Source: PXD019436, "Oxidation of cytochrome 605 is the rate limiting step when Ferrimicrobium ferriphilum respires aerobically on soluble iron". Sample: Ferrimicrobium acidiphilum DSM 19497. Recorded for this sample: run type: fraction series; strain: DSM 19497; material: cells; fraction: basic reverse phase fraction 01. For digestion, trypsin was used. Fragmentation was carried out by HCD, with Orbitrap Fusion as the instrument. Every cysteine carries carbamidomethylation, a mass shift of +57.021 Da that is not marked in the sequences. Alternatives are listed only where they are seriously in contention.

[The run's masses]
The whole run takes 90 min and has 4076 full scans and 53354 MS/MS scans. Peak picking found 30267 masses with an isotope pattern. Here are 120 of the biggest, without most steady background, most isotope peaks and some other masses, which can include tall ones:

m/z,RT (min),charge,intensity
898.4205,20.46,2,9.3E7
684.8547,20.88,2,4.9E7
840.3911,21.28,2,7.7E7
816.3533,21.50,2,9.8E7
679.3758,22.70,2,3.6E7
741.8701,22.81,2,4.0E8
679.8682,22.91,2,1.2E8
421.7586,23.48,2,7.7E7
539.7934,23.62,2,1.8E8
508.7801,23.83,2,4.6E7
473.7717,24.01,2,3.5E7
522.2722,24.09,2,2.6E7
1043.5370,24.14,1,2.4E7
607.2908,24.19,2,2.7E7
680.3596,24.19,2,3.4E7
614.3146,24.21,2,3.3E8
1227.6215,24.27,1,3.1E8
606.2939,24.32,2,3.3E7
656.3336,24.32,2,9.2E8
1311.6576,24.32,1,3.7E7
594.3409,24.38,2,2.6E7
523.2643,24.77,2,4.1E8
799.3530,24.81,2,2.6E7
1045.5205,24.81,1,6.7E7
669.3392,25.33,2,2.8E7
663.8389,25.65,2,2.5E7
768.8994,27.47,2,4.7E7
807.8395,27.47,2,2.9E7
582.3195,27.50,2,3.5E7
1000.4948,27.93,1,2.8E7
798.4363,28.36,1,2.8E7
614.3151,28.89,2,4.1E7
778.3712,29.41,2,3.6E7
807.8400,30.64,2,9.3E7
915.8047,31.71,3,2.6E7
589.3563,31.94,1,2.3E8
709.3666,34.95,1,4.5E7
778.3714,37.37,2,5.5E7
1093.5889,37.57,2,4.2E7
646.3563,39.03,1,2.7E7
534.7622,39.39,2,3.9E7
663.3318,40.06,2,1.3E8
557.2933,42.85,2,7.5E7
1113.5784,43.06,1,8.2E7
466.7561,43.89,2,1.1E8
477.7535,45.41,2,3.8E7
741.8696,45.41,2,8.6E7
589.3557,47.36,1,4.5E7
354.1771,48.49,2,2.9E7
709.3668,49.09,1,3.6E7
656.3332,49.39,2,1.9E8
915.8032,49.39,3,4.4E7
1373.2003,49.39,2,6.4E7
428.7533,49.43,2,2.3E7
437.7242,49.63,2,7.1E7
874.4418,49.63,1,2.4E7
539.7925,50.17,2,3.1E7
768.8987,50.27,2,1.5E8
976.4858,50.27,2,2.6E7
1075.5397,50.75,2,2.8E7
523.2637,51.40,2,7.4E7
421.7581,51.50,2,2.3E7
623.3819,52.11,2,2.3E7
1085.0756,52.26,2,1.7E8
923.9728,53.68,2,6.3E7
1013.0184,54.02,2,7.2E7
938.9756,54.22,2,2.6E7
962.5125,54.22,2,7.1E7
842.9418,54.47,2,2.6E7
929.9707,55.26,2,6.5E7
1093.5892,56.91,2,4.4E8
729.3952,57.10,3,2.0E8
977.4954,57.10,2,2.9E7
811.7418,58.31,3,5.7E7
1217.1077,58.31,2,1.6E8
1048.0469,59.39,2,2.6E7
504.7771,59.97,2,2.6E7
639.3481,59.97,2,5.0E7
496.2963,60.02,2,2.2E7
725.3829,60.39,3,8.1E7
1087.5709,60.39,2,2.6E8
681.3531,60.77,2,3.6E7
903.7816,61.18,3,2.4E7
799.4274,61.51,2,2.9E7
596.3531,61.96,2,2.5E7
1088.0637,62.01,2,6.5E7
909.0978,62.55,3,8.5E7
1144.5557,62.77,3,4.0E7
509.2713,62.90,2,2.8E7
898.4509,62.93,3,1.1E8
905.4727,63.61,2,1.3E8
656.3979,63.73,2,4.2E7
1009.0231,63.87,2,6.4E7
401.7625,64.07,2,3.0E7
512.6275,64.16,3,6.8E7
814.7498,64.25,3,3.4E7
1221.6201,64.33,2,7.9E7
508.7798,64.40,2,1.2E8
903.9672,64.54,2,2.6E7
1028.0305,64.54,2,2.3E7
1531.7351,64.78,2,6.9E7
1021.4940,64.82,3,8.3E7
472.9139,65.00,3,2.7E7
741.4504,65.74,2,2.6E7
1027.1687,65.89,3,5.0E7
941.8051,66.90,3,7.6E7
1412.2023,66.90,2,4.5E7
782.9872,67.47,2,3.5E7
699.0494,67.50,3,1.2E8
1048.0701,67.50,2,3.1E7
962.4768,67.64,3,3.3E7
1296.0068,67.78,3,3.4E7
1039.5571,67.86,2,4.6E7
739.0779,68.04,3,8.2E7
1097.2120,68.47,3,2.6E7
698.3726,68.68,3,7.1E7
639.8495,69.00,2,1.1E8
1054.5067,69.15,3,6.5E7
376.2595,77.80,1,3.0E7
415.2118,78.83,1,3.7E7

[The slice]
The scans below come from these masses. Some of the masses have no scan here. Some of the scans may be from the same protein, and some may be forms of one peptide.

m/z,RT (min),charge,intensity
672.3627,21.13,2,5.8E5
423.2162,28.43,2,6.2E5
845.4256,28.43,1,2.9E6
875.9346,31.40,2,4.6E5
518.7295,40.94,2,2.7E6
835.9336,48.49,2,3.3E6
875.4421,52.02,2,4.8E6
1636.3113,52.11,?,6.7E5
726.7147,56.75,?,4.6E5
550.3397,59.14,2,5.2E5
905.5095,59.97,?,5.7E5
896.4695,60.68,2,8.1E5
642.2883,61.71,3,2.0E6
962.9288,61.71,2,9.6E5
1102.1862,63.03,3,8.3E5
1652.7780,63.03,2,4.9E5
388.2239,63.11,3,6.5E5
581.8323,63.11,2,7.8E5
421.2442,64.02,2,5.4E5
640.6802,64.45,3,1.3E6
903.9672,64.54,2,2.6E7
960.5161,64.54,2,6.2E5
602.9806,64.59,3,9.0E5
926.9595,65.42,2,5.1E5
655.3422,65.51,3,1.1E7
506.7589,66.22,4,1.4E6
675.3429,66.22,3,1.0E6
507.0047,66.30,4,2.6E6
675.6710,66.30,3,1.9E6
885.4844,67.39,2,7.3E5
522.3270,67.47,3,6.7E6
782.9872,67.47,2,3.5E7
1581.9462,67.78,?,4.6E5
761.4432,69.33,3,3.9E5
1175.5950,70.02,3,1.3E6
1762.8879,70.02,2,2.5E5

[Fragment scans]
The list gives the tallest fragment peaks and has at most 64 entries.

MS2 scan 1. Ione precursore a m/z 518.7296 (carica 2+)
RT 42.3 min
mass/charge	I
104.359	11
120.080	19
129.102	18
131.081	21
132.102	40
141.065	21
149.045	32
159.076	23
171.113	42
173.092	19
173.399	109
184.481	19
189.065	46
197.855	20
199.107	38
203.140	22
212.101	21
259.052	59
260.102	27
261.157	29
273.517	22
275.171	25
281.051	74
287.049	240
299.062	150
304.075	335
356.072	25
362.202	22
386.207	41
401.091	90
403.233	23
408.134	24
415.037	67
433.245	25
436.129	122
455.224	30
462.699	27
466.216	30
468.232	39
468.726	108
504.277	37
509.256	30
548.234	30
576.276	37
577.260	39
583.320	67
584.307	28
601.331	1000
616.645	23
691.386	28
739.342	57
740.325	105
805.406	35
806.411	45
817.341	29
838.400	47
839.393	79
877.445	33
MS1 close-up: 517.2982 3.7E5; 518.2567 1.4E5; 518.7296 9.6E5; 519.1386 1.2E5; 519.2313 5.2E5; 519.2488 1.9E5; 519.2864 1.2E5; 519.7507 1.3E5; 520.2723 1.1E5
Best hit: unknown

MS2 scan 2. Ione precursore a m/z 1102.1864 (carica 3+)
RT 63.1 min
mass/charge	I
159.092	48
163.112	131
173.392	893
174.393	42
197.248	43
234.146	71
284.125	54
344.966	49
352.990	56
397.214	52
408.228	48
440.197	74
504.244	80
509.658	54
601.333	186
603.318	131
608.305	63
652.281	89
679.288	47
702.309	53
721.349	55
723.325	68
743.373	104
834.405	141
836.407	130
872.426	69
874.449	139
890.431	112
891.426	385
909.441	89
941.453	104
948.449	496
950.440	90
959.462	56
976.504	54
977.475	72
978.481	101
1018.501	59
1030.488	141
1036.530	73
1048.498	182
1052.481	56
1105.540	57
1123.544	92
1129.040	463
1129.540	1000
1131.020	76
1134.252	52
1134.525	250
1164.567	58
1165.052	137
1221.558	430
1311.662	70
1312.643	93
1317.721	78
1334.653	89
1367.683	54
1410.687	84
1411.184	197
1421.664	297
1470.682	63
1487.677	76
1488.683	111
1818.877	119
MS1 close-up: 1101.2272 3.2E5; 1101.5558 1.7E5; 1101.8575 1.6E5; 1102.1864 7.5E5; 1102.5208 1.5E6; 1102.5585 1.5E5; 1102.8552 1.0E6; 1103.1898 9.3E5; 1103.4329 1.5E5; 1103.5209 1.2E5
Best hit: GFIDAVSEASAPGGPMPDAISISWGGPESTWSK [0.90]
Annotated peaks: y2 (234.146); y5 (608.305); y7 (834.405); y8 (891.426); y9 (948.449); y10 (1134.525); y11 (1221.558); y12 (1334.653); y13 (1421.664); y17(2+) (909.441); y22(2+) (1129.040); y23(2+) (1164.567); b5 (504.244); b6 (603.318); b9 (890.431); b10 (977.475); b11 (1048.498); b16 (1487.677); b9-H2O (872.426); b10-H2O (959.462); b11-H2O (1030.488); int. PDA (284.125); int. PGGPM (440.197); imm(W) (159.092); y22(2+) 13C (1129.540); b16 13C (1488.683)

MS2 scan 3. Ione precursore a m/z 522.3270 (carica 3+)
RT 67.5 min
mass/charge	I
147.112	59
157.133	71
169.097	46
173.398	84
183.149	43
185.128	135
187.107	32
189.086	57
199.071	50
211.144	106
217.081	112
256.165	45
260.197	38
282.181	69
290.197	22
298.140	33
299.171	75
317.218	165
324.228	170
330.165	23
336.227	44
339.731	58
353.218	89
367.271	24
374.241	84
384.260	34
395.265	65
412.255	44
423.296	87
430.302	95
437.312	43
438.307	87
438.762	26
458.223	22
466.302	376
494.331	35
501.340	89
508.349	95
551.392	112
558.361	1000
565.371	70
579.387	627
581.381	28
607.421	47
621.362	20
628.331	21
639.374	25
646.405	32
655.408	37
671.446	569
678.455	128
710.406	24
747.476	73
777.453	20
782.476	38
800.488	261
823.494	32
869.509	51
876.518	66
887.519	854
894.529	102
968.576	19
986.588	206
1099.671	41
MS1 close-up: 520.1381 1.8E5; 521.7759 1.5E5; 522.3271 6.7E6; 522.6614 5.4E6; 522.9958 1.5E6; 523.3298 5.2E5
Best hit: LAAPLIVSELGAIGIK [0.99]
Annotated peaks: y1 (147.112); y2 (260.197); y3 (317.218); y4 (430.302); y5 (501.340); y6 (558.361); y7 (671.446); y7(2+) (336.227); y8 (800.488); y9 (887.519); y10 (986.588); y11 (1099.671); y13(2+) (655.408); b2 (185.128); b3 (256.165); b4 (353.218); b5 (466.302); b6 (579.387); b7 (678.455); b9 (894.529); y8-H2O (782.476); y9-H2O (869.509); y10-H2O (968.576); y13-H2O(2+) (646.405); b8-H2O (747.476); b9-H2O (876.518); a2 (157.133); a5 (438.307); a6 (551.392); int. AP (169.097); int. PL-CO (183.149); int. VS (187.107); int. SE-CO (189.086); int. SE-H2O (199.071); int. PL (211.144); int. SE (217.081); int. APL (282.181); int. GAIG (299.171); int. PLI (324.228); int. SEL (330.165); int. APLI (395.265); int. PLIV (423.296); int. PLIVSE (639.374)

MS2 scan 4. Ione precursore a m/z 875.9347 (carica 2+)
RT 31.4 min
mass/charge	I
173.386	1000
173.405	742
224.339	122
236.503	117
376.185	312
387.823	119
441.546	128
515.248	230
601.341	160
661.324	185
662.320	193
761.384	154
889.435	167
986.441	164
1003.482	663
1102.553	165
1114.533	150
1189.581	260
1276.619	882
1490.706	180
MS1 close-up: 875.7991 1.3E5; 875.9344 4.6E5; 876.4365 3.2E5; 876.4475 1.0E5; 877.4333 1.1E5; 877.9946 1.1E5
Best hit: IFDVSSVNQVGSDQ[Deamidated]VR [0.80]; else IFDVSSVNQ[Deamidated]VGSDQVR [0.05]
Localization is not certain.
Annotated peaks under the best match: y6 (662.320); y7 (761.384); y8 (889.435); y9 (1003.482); y10 (1102.553); y11 (1189.581); y12 (1276.619); y14 (1490.706); b3 (376.185); y9-NH3 (986.441)

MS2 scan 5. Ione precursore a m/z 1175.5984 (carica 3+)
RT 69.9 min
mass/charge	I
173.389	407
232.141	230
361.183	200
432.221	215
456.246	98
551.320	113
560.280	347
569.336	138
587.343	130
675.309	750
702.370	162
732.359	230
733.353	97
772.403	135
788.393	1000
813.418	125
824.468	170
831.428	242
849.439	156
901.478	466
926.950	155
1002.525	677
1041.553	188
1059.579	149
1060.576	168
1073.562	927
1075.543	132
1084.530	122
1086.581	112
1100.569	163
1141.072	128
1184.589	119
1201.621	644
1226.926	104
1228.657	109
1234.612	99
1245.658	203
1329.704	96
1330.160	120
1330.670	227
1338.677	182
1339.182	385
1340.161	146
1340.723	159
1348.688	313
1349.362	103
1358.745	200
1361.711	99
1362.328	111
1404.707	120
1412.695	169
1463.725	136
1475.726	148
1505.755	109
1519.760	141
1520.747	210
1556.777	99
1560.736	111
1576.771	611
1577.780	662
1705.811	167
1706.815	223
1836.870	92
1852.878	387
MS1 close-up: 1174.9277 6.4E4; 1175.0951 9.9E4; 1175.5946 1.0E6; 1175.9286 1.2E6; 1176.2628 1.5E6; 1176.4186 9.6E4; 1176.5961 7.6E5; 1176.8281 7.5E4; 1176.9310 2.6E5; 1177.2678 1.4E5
Best hit: VSVSTIDFPLWISQVFEGGNFQATIIDQAEGR [0.99]
Annotated peaks: y2 (232.141); y3 (361.183); y4 (432.221); y5 (560.280); y6 (675.309); y7 (788.393); y8 (901.478); y9 (1002.525); y10 (1073.562); y11 (1201.621); y12 (1348.688); y14 (1519.760); y15 (1576.771); y16 (1705.811); y17 (1852.878); y17(2+) (926.950); y24(2+) (1338.677); b6 (587.343); b7 (702.370); b8 (849.439); b10 (1059.579); b11 (1245.658); b12 (1358.745); y11-NH3 (1184.589); y12-H2O (1330.670); y24-NH3(2+) (1330.160); b5-H2O (456.246); b6-H2O (569.336); b8-H2O (831.428); b10-H2O (1041.553); b12-H2O (1340.723); b10 13C (1060.576); y24(2+) 13C (1339.182); y15 13C (1577.780); y16 13C (1706.815)

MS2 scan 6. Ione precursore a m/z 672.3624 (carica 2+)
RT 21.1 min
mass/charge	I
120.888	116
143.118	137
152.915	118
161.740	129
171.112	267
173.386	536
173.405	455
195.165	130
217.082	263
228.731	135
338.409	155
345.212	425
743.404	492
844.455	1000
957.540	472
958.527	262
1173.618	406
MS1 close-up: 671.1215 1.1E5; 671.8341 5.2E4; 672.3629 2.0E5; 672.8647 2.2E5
Best hit: VASELTAANAAPTK [0.90]
Annotated peaks: y3 (345.212); y9 (844.455); y10 (957.540); y12 (1173.618); b2 (171.112); b8 (743.404); a2 (143.118); int. SE (217.082)

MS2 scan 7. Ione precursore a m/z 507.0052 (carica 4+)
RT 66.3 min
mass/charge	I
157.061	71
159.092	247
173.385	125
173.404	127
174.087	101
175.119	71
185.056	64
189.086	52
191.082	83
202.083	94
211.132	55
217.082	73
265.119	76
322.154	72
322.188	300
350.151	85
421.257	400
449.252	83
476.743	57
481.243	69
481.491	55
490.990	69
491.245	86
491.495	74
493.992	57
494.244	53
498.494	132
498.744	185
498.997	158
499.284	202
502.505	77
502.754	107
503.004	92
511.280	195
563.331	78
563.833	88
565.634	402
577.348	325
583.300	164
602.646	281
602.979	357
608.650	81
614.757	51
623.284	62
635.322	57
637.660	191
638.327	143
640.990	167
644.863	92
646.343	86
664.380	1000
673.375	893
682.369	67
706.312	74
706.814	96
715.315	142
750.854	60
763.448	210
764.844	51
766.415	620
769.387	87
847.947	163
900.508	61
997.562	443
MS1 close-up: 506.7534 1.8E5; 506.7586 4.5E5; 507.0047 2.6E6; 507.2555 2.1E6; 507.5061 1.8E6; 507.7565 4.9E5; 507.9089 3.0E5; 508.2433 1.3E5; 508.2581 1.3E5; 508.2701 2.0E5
Best hit: NSQ[Deamidated]YWGYKPHVSGVVFR [0.85]; else N[Deamidated]SQYWGYKPHVSGVVFR [0.10]
Localization is not certain.
Annotated peaks under the best match: y1 (175.119); y2 (322.188); y3 (421.257); y3(2+) (211.132); y5 (577.348); y6 (664.380); y7 (763.448); y8 (900.508); y9 (997.562); y9(2+) (499.284); y10(2+) (563.331); y11(2+) (644.863); y12(2+) (673.375); y12(3+) (449.252); y13(2+) (766.415); y13(3+) (511.280); y14(2+) (847.947); y14(3+) (565.634); y15(3+) (608.650); y16(3+) (637.660); b2 (202.083); b2-NH3 (185.056); a2 (174.087); p-H2O(4+) (502.505); p-NH3(4+) (502.754); int. SQ[Deamidated]-CO (189.086); int. SQ[Deamidated] (217.082); int. YW-CO (322.154); int. YW (350.151); imm(W) (159.092); p-NH3(4+) 13C (503.004); y10(2+) 13C (563.833)

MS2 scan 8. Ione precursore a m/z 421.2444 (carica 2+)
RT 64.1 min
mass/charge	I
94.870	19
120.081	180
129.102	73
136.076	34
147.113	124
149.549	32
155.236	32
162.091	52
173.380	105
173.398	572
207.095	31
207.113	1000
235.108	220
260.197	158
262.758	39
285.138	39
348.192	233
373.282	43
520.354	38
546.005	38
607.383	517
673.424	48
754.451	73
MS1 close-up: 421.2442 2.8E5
Best hit: SFSFILK [0.99]
Annotated peaks: y1 (147.113); y2 (260.197); y3 (373.282); y4 (520.354); y5 (607.383); y6 (754.451); b2 (235.108); y1-H2O (129.102); a2 (207.113); int. SFI (348.192); imm(F) (120.081)

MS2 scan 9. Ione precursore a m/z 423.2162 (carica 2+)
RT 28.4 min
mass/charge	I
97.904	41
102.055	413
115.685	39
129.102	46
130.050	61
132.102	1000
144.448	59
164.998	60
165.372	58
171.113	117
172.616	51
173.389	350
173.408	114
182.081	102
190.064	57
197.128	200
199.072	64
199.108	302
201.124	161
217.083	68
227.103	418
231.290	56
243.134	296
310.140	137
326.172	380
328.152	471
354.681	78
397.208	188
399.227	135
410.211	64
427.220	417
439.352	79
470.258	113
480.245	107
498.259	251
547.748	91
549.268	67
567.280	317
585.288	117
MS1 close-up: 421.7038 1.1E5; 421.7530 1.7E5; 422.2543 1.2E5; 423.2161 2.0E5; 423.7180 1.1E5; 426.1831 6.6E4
Best hit: TPEVASEL [0.99]
Annotated peaks: y1 (132.102); b2 (199.108); b3 (328.152); b4 (427.220); b5 (498.259); b6 (585.288); y2-H2O (243.134); b3-H2O (310.140); b5-H2O (480.245); b6-H2O (567.280); a2 (171.113); a4 (399.227); a5 (470.258); int. SE-H2O (199.072); int. SE (217.083); int. PE (227.103); int. PEV (326.172); int. PEVA (397.208); imm(E) (102.055)

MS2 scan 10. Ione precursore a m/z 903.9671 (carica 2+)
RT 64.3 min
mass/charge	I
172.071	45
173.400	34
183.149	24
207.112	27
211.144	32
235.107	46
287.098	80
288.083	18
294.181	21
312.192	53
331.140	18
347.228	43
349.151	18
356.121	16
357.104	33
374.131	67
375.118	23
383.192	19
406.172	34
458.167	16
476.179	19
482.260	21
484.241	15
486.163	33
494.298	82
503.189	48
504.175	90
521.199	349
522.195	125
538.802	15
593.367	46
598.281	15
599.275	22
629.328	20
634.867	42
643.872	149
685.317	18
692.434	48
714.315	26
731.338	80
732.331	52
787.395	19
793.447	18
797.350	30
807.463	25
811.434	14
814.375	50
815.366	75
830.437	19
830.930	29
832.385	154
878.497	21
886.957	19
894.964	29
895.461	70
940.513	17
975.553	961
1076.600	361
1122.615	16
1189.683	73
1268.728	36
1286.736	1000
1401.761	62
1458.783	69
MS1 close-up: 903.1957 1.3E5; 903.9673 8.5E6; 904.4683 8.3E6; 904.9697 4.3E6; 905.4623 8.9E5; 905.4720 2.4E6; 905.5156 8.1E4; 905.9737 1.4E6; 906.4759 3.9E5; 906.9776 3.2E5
Best hit: FSNGDPLTPADVVFSLK [0.99]
Annotated peaks: y3 (347.228); y4 (494.298); y5 (593.367); y6 (692.434); y7 (807.463); y8 (878.497); y9 (975.553); y10 (1076.600); y10(2+) (538.802); y11 (1189.683); y12 (1286.736); y12(2+) (643.872); y13 (1401.761); y14 (1458.783); y16(2+) (830.437); b2 (235.107); b3 (349.151); b4 (406.172); b5 (521.199); b7 (731.338); b8 (832.385); y12-H2O (1268.728); y12-H2O(2+) (634.867); b3-H2O (331.140); b5-H2O (503.189); b5-NH3 (504.175); b7-NH3 (714.315); b8-H2O (814.375); a2 (207.112); p-H2O(2+) (894.964); p-NH3(2+) (895.461); int. NG (172.071); int. PL-CO (183.149); int. PL (211.144); int. NGD (287.098); int. PLT-H2O (294.181); int. PLT (312.192); int. SNGD (374.131); int. GDPL (383.192); int. PADVV (482.260); int. PADVVF (629.328)

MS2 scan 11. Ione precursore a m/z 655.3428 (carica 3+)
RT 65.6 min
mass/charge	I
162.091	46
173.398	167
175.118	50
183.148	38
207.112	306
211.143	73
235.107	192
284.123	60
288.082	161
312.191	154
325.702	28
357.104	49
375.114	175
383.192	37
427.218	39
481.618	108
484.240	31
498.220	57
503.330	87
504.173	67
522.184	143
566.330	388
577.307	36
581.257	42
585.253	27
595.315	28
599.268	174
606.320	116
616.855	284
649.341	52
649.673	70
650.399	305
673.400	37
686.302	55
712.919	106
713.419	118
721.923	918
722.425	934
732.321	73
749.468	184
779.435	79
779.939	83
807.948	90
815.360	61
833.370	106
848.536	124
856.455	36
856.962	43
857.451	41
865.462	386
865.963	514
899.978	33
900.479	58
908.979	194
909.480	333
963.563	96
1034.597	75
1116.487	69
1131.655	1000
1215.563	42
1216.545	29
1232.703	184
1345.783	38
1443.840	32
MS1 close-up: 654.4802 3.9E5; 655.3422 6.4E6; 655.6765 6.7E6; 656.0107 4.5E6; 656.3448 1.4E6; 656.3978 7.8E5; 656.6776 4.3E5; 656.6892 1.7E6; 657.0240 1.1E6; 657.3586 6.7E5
Best hit: FSN[Deamidated]GDPLTPADVVFSLKR [0.99]
Annotated peaks: y1 (175.118); y4 (503.330); y5 (650.399); y5(2+) (325.702); y6 (749.468); y7 (848.536); y8 (963.563); y9 (1034.597); y10 (1131.655); y10(2+) (566.330); y11 (1232.703); y11(2+) (616.855); y12 (1345.783); y12(2+) (673.400); y13(2+) (721.923); y14(2+) (779.435); y15(2+) (807.948); y16(2+) (865.462); y16(3+) (577.307); y17(2+) (908.979); y17(3+) (606.320); b2 (235.107); b5 (522.184); b7 (732.321); b8 (833.370); b11 (1116.487); b12 (1215.563); y13-H2O(2+) (712.919); y16-H2O(2+) (856.455); y17-H2O(2+) (899.978); b5-H2O (504.173); b8-H2O (815.360); a2 (207.112); p-H2O(3+) (649.341); p-NH3(3+) (649.673); int. PL-CO (183.148); int. PL (211.143); int. PAD (284.123); int. N[Deamidated]GD (288.082); int. PLT (312.191); int. SN[Deamidated]GD (375.114); int. GDPL (383.192); int. DPLT (427.218); y13-H2O(2+) 13C (713.419); y13(2+) 13C (722.425); y14(2+) 13C (779.939); y16-H2O(2+) 13C (856.962); y16(2+) 13C (865.963); y17-H2O(2+) 13C (900.479); y17(2+) 13C (909.480)

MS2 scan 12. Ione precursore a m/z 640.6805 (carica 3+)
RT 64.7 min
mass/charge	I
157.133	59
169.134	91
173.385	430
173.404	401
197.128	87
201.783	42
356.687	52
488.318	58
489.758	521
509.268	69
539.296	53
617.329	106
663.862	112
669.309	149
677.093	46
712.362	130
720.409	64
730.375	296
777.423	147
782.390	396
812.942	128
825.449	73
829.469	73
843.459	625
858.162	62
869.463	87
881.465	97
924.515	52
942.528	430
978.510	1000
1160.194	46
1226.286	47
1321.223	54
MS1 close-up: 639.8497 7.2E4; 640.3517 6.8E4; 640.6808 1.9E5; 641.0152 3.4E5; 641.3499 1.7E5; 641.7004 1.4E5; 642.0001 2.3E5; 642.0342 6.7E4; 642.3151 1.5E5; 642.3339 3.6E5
Best hit: KATIDNSLVPVLCGSAFK [0.90]
Annotated peaks: y5 (509.268); y6 (669.309); y7 (782.390); y8 (881.465); y9 (978.510); y9(2+) (489.758); y10(2+) (539.296); b7 (730.375); b8 (843.459); b9 (942.528); b7-H2O (712.362); b7-H2O(2+) (356.687); b8-H2O (825.449); b9-H2O (924.515); int. VP-CO (169.134); int. VP (197.128)

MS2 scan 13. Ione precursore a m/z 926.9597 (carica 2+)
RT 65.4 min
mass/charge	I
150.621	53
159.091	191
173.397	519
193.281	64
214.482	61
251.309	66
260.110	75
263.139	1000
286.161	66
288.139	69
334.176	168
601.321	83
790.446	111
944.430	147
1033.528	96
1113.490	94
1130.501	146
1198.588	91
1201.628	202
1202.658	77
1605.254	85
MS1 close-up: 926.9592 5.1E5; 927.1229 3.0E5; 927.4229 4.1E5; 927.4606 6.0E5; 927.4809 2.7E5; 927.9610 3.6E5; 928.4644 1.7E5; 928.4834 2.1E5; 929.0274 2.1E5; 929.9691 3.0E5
Best hit: QITSDAVNDWLYIAPF [0.90]
Annotated peaks: y2 (263.139); y3 (334.176); b9 (944.430); b10 (1130.501); b10-NH3 (1113.490); imm(W) (159.091)

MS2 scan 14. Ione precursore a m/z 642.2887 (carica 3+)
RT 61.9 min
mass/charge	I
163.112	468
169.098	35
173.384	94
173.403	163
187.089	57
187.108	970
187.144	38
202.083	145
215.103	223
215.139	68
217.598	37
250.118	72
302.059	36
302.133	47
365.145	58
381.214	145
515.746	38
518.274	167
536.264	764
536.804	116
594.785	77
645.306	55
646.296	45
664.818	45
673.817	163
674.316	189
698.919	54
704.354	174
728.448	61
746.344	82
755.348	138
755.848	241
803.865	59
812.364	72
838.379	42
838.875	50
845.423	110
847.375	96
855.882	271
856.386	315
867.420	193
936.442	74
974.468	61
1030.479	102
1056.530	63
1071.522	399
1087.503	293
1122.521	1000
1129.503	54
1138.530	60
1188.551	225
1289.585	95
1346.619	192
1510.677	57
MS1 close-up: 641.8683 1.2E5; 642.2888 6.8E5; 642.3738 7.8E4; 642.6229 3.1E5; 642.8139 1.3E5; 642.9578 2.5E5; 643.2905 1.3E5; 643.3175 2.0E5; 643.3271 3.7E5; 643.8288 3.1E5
Best hit: DVSNYGTTGYYWHYAK [0.99]
Annotated peaks: y3 (381.214); y4 (518.274); y5 (704.354); y6 (867.420); y7 (1030.479); y7(2+) (515.746); y8 (1087.503); y9 (1188.551); y9(2+) (594.785); y10 (1289.585); y10(2+) (645.306); y11 (1346.619); y11(2+) (673.817); y12(2+) (755.348); y13(2+) (812.364); y14(2+) (855.882); b2 (215.103); b3 (302.133); y11-H2O(2+) (664.818); y12-H2O(2+) (746.344); y13-NH3(2+) (803.865); y14-NH3(2+) (847.375); a2 (187.108); int. SN (202.083); int. SNY (365.145); y11(2+) 13C (674.316); y12(2+) 13C (755.848); y14(2+) 13C (856.386)

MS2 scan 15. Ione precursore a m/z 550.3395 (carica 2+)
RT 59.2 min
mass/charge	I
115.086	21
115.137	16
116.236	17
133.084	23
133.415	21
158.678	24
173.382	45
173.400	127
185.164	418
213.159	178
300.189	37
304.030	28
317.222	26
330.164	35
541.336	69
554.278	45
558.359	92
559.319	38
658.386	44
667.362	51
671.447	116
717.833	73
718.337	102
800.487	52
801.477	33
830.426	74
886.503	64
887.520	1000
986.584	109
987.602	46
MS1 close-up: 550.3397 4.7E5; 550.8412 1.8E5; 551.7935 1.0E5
Relative to scan 3, the neutral mass is about 465.29 Da lighter. Recurring here: scan 3's y3, y6, y7, y8, y9 and y10. Shifted by that mass: scan 3's b7 to 213.159 (b2 here).
Best hit: IVSELGAIGIK [0.99]
Annotated peaks: y3 (317.222); y6 (558.359); y7 (671.447); y8 (800.487); y9 (887.520); y10 (986.584); b2 (213.159); b3 (300.189); a2 (185.164); p-H2O(2+) (541.336); int. SEL (330.164)

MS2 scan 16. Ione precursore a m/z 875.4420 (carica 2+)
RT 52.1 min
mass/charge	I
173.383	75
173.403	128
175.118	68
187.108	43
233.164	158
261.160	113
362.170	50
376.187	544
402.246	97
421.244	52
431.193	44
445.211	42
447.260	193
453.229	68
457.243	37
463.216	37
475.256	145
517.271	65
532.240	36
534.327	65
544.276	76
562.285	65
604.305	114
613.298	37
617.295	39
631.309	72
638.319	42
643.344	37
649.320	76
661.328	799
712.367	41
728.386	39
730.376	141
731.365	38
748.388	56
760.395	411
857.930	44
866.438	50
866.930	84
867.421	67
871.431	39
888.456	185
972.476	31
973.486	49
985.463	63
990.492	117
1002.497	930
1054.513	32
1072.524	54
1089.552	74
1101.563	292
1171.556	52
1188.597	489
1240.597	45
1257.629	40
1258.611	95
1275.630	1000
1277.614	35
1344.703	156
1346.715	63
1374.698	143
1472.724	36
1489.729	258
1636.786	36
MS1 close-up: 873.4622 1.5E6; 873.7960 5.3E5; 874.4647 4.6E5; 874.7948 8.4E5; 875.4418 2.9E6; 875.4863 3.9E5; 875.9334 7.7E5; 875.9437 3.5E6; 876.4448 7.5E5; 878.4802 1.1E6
Best hit: IFDVSSVNQVGSDQVR [0.99]
Annotated peaks: y1 (175.118); y3 (402.246); y4 (517.271); y5 (604.305); y6 (661.328); y7 (760.395); y8 (888.456); y9 (1002.497); y10 (1101.563); y11 (1188.597); y12 (1275.630); y12(2+) (638.319); y13 (1374.698); y14 (1489.729); y15 (1636.786); b2 (261.160); b3 (376.187); b4 (475.256); b5 (562.285); b6 (649.320); b7 (748.388); b9 (990.492); b10 (1089.552); y8-NH3 (871.431); y9-NH3 (985.463); y12-H2O (1257.629); y12-NH3 (1258.611); b4-H2O (457.243); b5-H2O (544.276); b6-H2O (631.309); b7-H2O (730.376); b9-H2O (972.476); b10-NH3 (1072.524); a2 (233.164); a4 (447.260); p-H2O(2+) (866.438); p-NH3(2+) (866.930); int. VS (187.108); int. FDV (362.170)

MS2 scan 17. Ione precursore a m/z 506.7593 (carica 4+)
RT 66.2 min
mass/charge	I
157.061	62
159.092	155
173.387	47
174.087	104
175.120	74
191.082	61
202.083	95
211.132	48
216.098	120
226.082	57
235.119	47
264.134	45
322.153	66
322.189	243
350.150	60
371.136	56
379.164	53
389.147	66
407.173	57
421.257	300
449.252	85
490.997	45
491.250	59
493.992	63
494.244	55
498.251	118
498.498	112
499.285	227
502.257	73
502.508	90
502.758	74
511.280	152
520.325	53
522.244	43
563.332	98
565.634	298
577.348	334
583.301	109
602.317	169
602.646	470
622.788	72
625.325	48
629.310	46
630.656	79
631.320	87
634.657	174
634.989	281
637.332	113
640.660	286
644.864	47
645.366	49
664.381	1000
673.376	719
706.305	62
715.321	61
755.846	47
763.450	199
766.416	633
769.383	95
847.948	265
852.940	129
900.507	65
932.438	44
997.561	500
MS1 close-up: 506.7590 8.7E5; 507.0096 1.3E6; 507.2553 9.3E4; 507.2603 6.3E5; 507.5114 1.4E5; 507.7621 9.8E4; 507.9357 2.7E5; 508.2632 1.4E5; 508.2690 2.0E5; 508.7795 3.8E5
Against scan 7, this peptide measures about 0.98 Da lighter. Recurring here: scan 7's y10(2+), y11(2+), y12(2+), y12(3+), y13(2+), y13(3+), y14(2+) and y14(3+). Moved by the same mass, divided by the ion's charge: that scan's y16(3+) to 637.332.
Best hit: NSQYWGYKPHVSGVVFR [0.99]
Annotated peaks: y1 (175.120); y2 (322.189); y3 (421.257); y3(2+) (211.132); y4 (520.325); y5 (577.348); y6 (664.381); y7 (763.450); y8 (900.507); y9 (997.561); y9(2+) (499.285); y10(2+) (563.332); y11(2+) (644.864); y12(2+) (673.376); y12(3+) (449.252); y13(2+) (766.416); y13(3+) (511.280); y14(2+) (847.948); y14(3+) (565.634); y16(3+) (637.332); b2 (202.083); a2 (174.087); p-H2O(4+) (502.257); p-NH3(4+) (502.508); int. SQ (216.098); int. PH (235.119); int. YW-CO (322.153); int. YW (350.150); int. SQY (379.164); int. YWG (407.173); imm(W) (159.092); p-NH3(4+) 13C (502.758); y11(2+) 13C (645.366)

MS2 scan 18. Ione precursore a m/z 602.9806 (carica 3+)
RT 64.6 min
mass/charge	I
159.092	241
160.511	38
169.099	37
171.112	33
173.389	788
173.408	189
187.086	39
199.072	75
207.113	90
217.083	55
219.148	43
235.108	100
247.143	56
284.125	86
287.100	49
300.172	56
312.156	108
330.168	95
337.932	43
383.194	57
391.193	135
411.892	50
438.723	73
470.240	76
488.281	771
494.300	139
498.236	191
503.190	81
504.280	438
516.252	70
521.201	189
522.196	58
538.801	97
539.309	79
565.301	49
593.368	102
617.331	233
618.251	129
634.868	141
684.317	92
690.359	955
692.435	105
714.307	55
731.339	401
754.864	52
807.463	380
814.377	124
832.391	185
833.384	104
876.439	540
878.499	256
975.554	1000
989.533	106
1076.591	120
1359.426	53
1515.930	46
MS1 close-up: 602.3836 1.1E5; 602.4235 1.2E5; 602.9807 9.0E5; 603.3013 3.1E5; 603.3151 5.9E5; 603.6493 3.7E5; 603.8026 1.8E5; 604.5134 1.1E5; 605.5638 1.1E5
Same neutral mass as scan 10, at another charge and at about the same time. Shared peaks include that scan's y4, y5, y6, y7, y8, y9, y10 and y10(2+).
Best hit: FSNGDPLTPADVVFSLK [0.99]
Annotated peaks: y4 (494.300); y5 (593.368); y6 (692.435); y7 (807.463); y8 (878.499); y9 (975.554); y9(2+) (488.281); y10 (1076.591); y10(2+) (538.801); b2 (235.108); b5 (521.201); b6 (618.251); b7 (731.339); b8 (832.391); y12-H2O(2+) (634.868); b5-H2O (503.190); b7-NH3 (714.307); b8-H2O (814.377); a2 (207.113); int. PA (169.099); int. VF-CO (219.148); int. VF (247.143); int. PAD (284.125); int. NGD (287.100); int. GDPL (383.194)
Likely also present: ESLWWLTDR (2+, m/z 603.30): b2 (217.083); b3 (330.168); y3 (391.193); y4 (504.280); y5 (690.359); y6 (876.439)

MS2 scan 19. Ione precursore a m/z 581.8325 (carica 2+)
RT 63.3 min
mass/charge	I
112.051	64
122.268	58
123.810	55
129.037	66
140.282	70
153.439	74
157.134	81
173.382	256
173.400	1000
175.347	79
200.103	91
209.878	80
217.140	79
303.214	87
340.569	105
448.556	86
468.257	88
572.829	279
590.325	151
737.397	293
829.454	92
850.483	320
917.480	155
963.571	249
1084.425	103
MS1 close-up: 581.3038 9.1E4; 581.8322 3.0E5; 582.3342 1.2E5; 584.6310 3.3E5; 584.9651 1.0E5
Best hit: QAILFATDRK [0.99]
Annotated peaks: y2 (303.214); y5 (590.325); y6 (737.397); y7 (850.483); y8 (963.571); b2 (200.103); p-H2O(2+) (572.829)

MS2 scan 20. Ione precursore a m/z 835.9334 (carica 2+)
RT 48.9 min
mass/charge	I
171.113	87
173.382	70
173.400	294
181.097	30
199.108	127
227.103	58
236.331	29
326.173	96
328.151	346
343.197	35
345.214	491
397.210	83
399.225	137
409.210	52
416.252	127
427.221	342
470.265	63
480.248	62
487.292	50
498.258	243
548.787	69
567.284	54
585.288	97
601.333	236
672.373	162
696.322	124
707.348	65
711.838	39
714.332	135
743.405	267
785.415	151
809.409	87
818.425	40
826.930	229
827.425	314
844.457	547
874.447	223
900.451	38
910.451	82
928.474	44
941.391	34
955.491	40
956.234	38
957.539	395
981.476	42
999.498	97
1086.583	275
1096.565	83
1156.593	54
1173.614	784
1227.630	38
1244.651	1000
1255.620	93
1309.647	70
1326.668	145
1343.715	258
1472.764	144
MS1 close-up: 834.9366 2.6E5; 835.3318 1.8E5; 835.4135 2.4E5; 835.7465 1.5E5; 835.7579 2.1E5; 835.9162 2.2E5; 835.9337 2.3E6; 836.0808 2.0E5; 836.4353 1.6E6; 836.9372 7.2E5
Against scan 6, this peptide measures about 327.14 Da heavier. Recurring here: scan 6's y3, y9, y10 and y12. Shifted by that mass: that scan's b2 to 498.258 (b5 here).
Best hit: TPEVASELTAANAAPTK [0.99]
Annotated peaks: y3 (345.214); y4 (416.252); y5 (487.292); y6 (601.333); y7 (672.373); y8 (743.405); y9 (844.457); y10 (957.539); y11 (1086.583); y12 (1173.614); y13 (1244.651); y14 (1343.715); y15 (1472.764); y16(2+) (785.415); b2 (199.108); b3 (328.151); b4 (427.221); b5 (498.258); b6 (585.288); b7 (714.332); b8 (827.425); b9 (928.474); b10 (999.498); b13 (1255.620); b14 (1326.668); y4-NH3 (399.225); y5-NH3 (470.265); y12-NH3 (1156.593); y13-NH3 (1227.630); b2-H2O (181.097); b4-H2O (409.210); b5-H2O (480.248); b6-H2O (567.284); b7-H2O (696.322); b8-H2O (809.409); b9-H2O (910.451); b14-NH3 (1309.647); a2 (171.113); p-H2O(2+) (826.930); int. PE (227.103); int. PEV (326.173); int. PEVA (397.210)

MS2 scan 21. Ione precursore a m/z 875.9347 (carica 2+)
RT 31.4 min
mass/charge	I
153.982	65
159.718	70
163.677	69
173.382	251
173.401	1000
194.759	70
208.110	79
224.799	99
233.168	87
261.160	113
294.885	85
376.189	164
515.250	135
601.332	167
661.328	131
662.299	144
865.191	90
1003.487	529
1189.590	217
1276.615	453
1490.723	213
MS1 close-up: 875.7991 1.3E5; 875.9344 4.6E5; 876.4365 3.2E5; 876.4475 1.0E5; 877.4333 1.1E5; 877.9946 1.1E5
Best hit: IFDVSSVNQ[Deamidated]VGSDQVR [0.45]; else IFDVSSVN[Deamidated]QVGSDQVR [0.45]
Localization is not certain.
Annotated peaks under the best match: y6 (661.328); y9 (1003.487); y11 (1189.590); y12 (1276.615); y14 (1490.723); b2 (261.160); b3 (376.189); a2 (233.168)

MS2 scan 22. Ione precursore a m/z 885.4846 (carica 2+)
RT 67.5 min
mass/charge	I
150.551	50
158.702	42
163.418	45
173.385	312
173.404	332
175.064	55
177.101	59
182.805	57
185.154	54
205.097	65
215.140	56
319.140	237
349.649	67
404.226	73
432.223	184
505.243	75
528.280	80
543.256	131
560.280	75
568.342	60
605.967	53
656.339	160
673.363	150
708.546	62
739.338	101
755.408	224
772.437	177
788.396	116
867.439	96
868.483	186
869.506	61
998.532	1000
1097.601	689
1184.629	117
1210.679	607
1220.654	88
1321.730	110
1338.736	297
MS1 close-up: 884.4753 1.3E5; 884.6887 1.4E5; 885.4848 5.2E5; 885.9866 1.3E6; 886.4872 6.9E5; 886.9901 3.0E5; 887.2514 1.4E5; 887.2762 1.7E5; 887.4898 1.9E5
Best hit: GFNLQLVLPPYFYAK [0.99]
Annotated peaks: y4 (528.280); y6 (788.396); y8 (998.532); y9 (1097.601); y10 (1210.679); y11 (1338.736); b2 (205.097); b3 (319.140); b4 (432.223); b5 (560.280); b6 (673.363); b7 (772.437); b5-NH3 (543.256); b6-NH3 (656.339); b7-NH3 (755.408); b8-NH3 (868.483); a2 (177.101); a4 (404.226); int. PPYF (505.243); int. PPYFYA (739.338)

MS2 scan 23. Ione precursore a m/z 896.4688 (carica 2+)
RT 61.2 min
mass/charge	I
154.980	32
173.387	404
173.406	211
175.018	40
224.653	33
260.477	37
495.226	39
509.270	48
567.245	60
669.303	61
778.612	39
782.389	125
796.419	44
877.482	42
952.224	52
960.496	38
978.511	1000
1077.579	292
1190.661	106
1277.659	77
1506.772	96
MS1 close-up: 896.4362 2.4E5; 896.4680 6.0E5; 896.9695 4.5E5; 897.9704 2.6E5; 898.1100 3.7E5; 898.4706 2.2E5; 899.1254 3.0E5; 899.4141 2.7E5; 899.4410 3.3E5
Relative to scan 12, the neutral mass is about 128.10 Da lighter. Shared peaks include scan 12's y5, y6, y7 and y9.
Best hit: ATIDNSLVPVLCGSAFK [0.90]
Annotated peaks: y5 (509.270); y6 (669.303); y7 (782.389); y9 (978.511); y10 (1077.579); y11 (1190.661); y14 (1506.772); y9-H2O (960.496); b8-H2O (796.419)

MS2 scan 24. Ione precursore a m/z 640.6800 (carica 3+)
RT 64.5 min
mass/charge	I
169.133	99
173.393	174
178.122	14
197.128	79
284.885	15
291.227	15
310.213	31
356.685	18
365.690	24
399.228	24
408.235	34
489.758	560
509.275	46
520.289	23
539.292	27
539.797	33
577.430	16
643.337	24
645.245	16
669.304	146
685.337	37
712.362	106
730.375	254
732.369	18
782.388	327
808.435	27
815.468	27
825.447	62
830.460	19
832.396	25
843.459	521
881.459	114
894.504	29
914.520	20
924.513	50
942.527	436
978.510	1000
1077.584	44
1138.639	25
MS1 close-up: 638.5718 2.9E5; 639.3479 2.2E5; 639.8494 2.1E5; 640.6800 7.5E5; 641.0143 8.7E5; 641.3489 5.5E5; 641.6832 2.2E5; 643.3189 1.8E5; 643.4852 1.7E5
Same precursor as scan 12 and at about the same time. Recurring here: that scan's b9, y5, y6, y7, y8, y9, y9(2+) and y10(2+).
Best hit: KATIDNSLVPVLCGSAFK [0.90]
Annotated peaks: y5 (509.275); y6 (669.304); y7 (782.388); y8 (881.459); y9 (978.510); y9(2+) (489.758); y10 (1077.584); y10(2+) (539.292); b6 (643.337); b7 (730.375); b7(2+) (365.690); b8 (843.459); b9 (942.527); b10(2+) (520.289); b11 (1138.639); b7-H2O (712.362); b7-H2O(2+) (356.685); b8-H2O (825.447); b9-H2O (924.513); a8 (815.468); int. VP-CO (169.133); int. VP (197.128); int. LVP (310.213); y10(2+) 13C (539.797)

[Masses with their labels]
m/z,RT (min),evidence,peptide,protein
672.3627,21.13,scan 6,VASELTAANAAPTK,hbpA
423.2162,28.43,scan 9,TPEVASEL,hbpA
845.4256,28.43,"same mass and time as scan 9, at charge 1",TPEVASEL,hbpA
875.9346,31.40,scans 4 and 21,IFDVSSVNQVGSDQ[Deamidated]VR (site uncertain),hbpA
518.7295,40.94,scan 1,no label,-
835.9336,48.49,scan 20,TPEVASELTAANAAPTK,hbpA
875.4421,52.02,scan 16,IFDVSSVNQVGSDQVR,hbpA
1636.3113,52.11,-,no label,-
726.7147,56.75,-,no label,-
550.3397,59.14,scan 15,IVSELGAIGIK,hbpA
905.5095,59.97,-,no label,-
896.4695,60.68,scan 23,ATIDNSLVPVLCGSAFK,fusA2
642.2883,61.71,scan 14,DVSNYGTTGYYWHYAK,hbpA
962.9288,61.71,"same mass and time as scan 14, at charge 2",DVSNYGTTGYYWHYAK,hbpA
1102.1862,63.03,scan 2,GFIDAVSEASAPGGPMPDAISISWGGPESTWSK,pcp4
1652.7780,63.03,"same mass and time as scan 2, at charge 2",GFIDAVSEASAPGGPMPDAISISWGGPESTWSK,pcp4
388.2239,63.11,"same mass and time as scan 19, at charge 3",QAILFATDRK,hbpA
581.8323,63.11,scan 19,QAILFATDRK,hbpA
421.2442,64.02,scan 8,SFSFILK,rplK
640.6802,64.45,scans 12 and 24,KATIDNSLVPVLCGSAFK,fusA2
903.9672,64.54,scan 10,FSNGDPLTPADVVFSLK,hbpA
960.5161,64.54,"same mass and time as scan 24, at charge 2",KATIDNSLVPVLCGSAFK,fusA2
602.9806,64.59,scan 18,FSNGDPLTPADVVFSLK,hbpA
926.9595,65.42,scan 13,QITSDAVNDWLYIAPF,hbpA
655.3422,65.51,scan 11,FSN[Deamidated]GDPLTPADVVFSLKR,hbpA
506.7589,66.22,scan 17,NSQYWGYKPHVSGVVFR,hbpA
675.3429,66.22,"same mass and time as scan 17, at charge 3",NSQYWGYKPHVSGVVFR,hbpA
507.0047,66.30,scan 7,NSQ[Deamidated]YWGYKPHVSGVVFR (site uncertain),hbpA
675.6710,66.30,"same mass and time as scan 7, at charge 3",NSQ[Deamidated]YWGYKPHVSGVVFR (site uncertain),hbpA
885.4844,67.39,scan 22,GFNLQLVLPPYFYAK,hbpA
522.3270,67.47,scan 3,LAAPLIVSELGAIGIK,hbpA
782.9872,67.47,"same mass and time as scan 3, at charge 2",LAAPLIVSELGAIGIK,hbpA
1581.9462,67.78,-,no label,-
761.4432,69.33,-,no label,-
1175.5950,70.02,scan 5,VSVSTIDFPLWISQVFEGGNFQATIIDQAEGR,hbpA
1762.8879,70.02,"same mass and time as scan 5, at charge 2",VSVSTIDFPLWISQVFEGGNFQATIIDQAEGR,hbpA

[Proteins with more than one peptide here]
- Scans 3, 4, 5, 6, 7, 9, 10, 11, 13, 14, 15, 16, 17, 18, 19, 20, 21 and 22: 14 peptides of Heme-binding protein A (hbpA, A0A0D8FTQ9). These scans cover residues 115-132, 145-160, 217-233, 300-309, 360-455 and 468-483 of its 525 residues.
- Scans 12, 23 and 24: 2 peptides of Elongation factor G (fusA2, A0A0D8FXL9). These scans cover residues 248-265 of its 695 residues.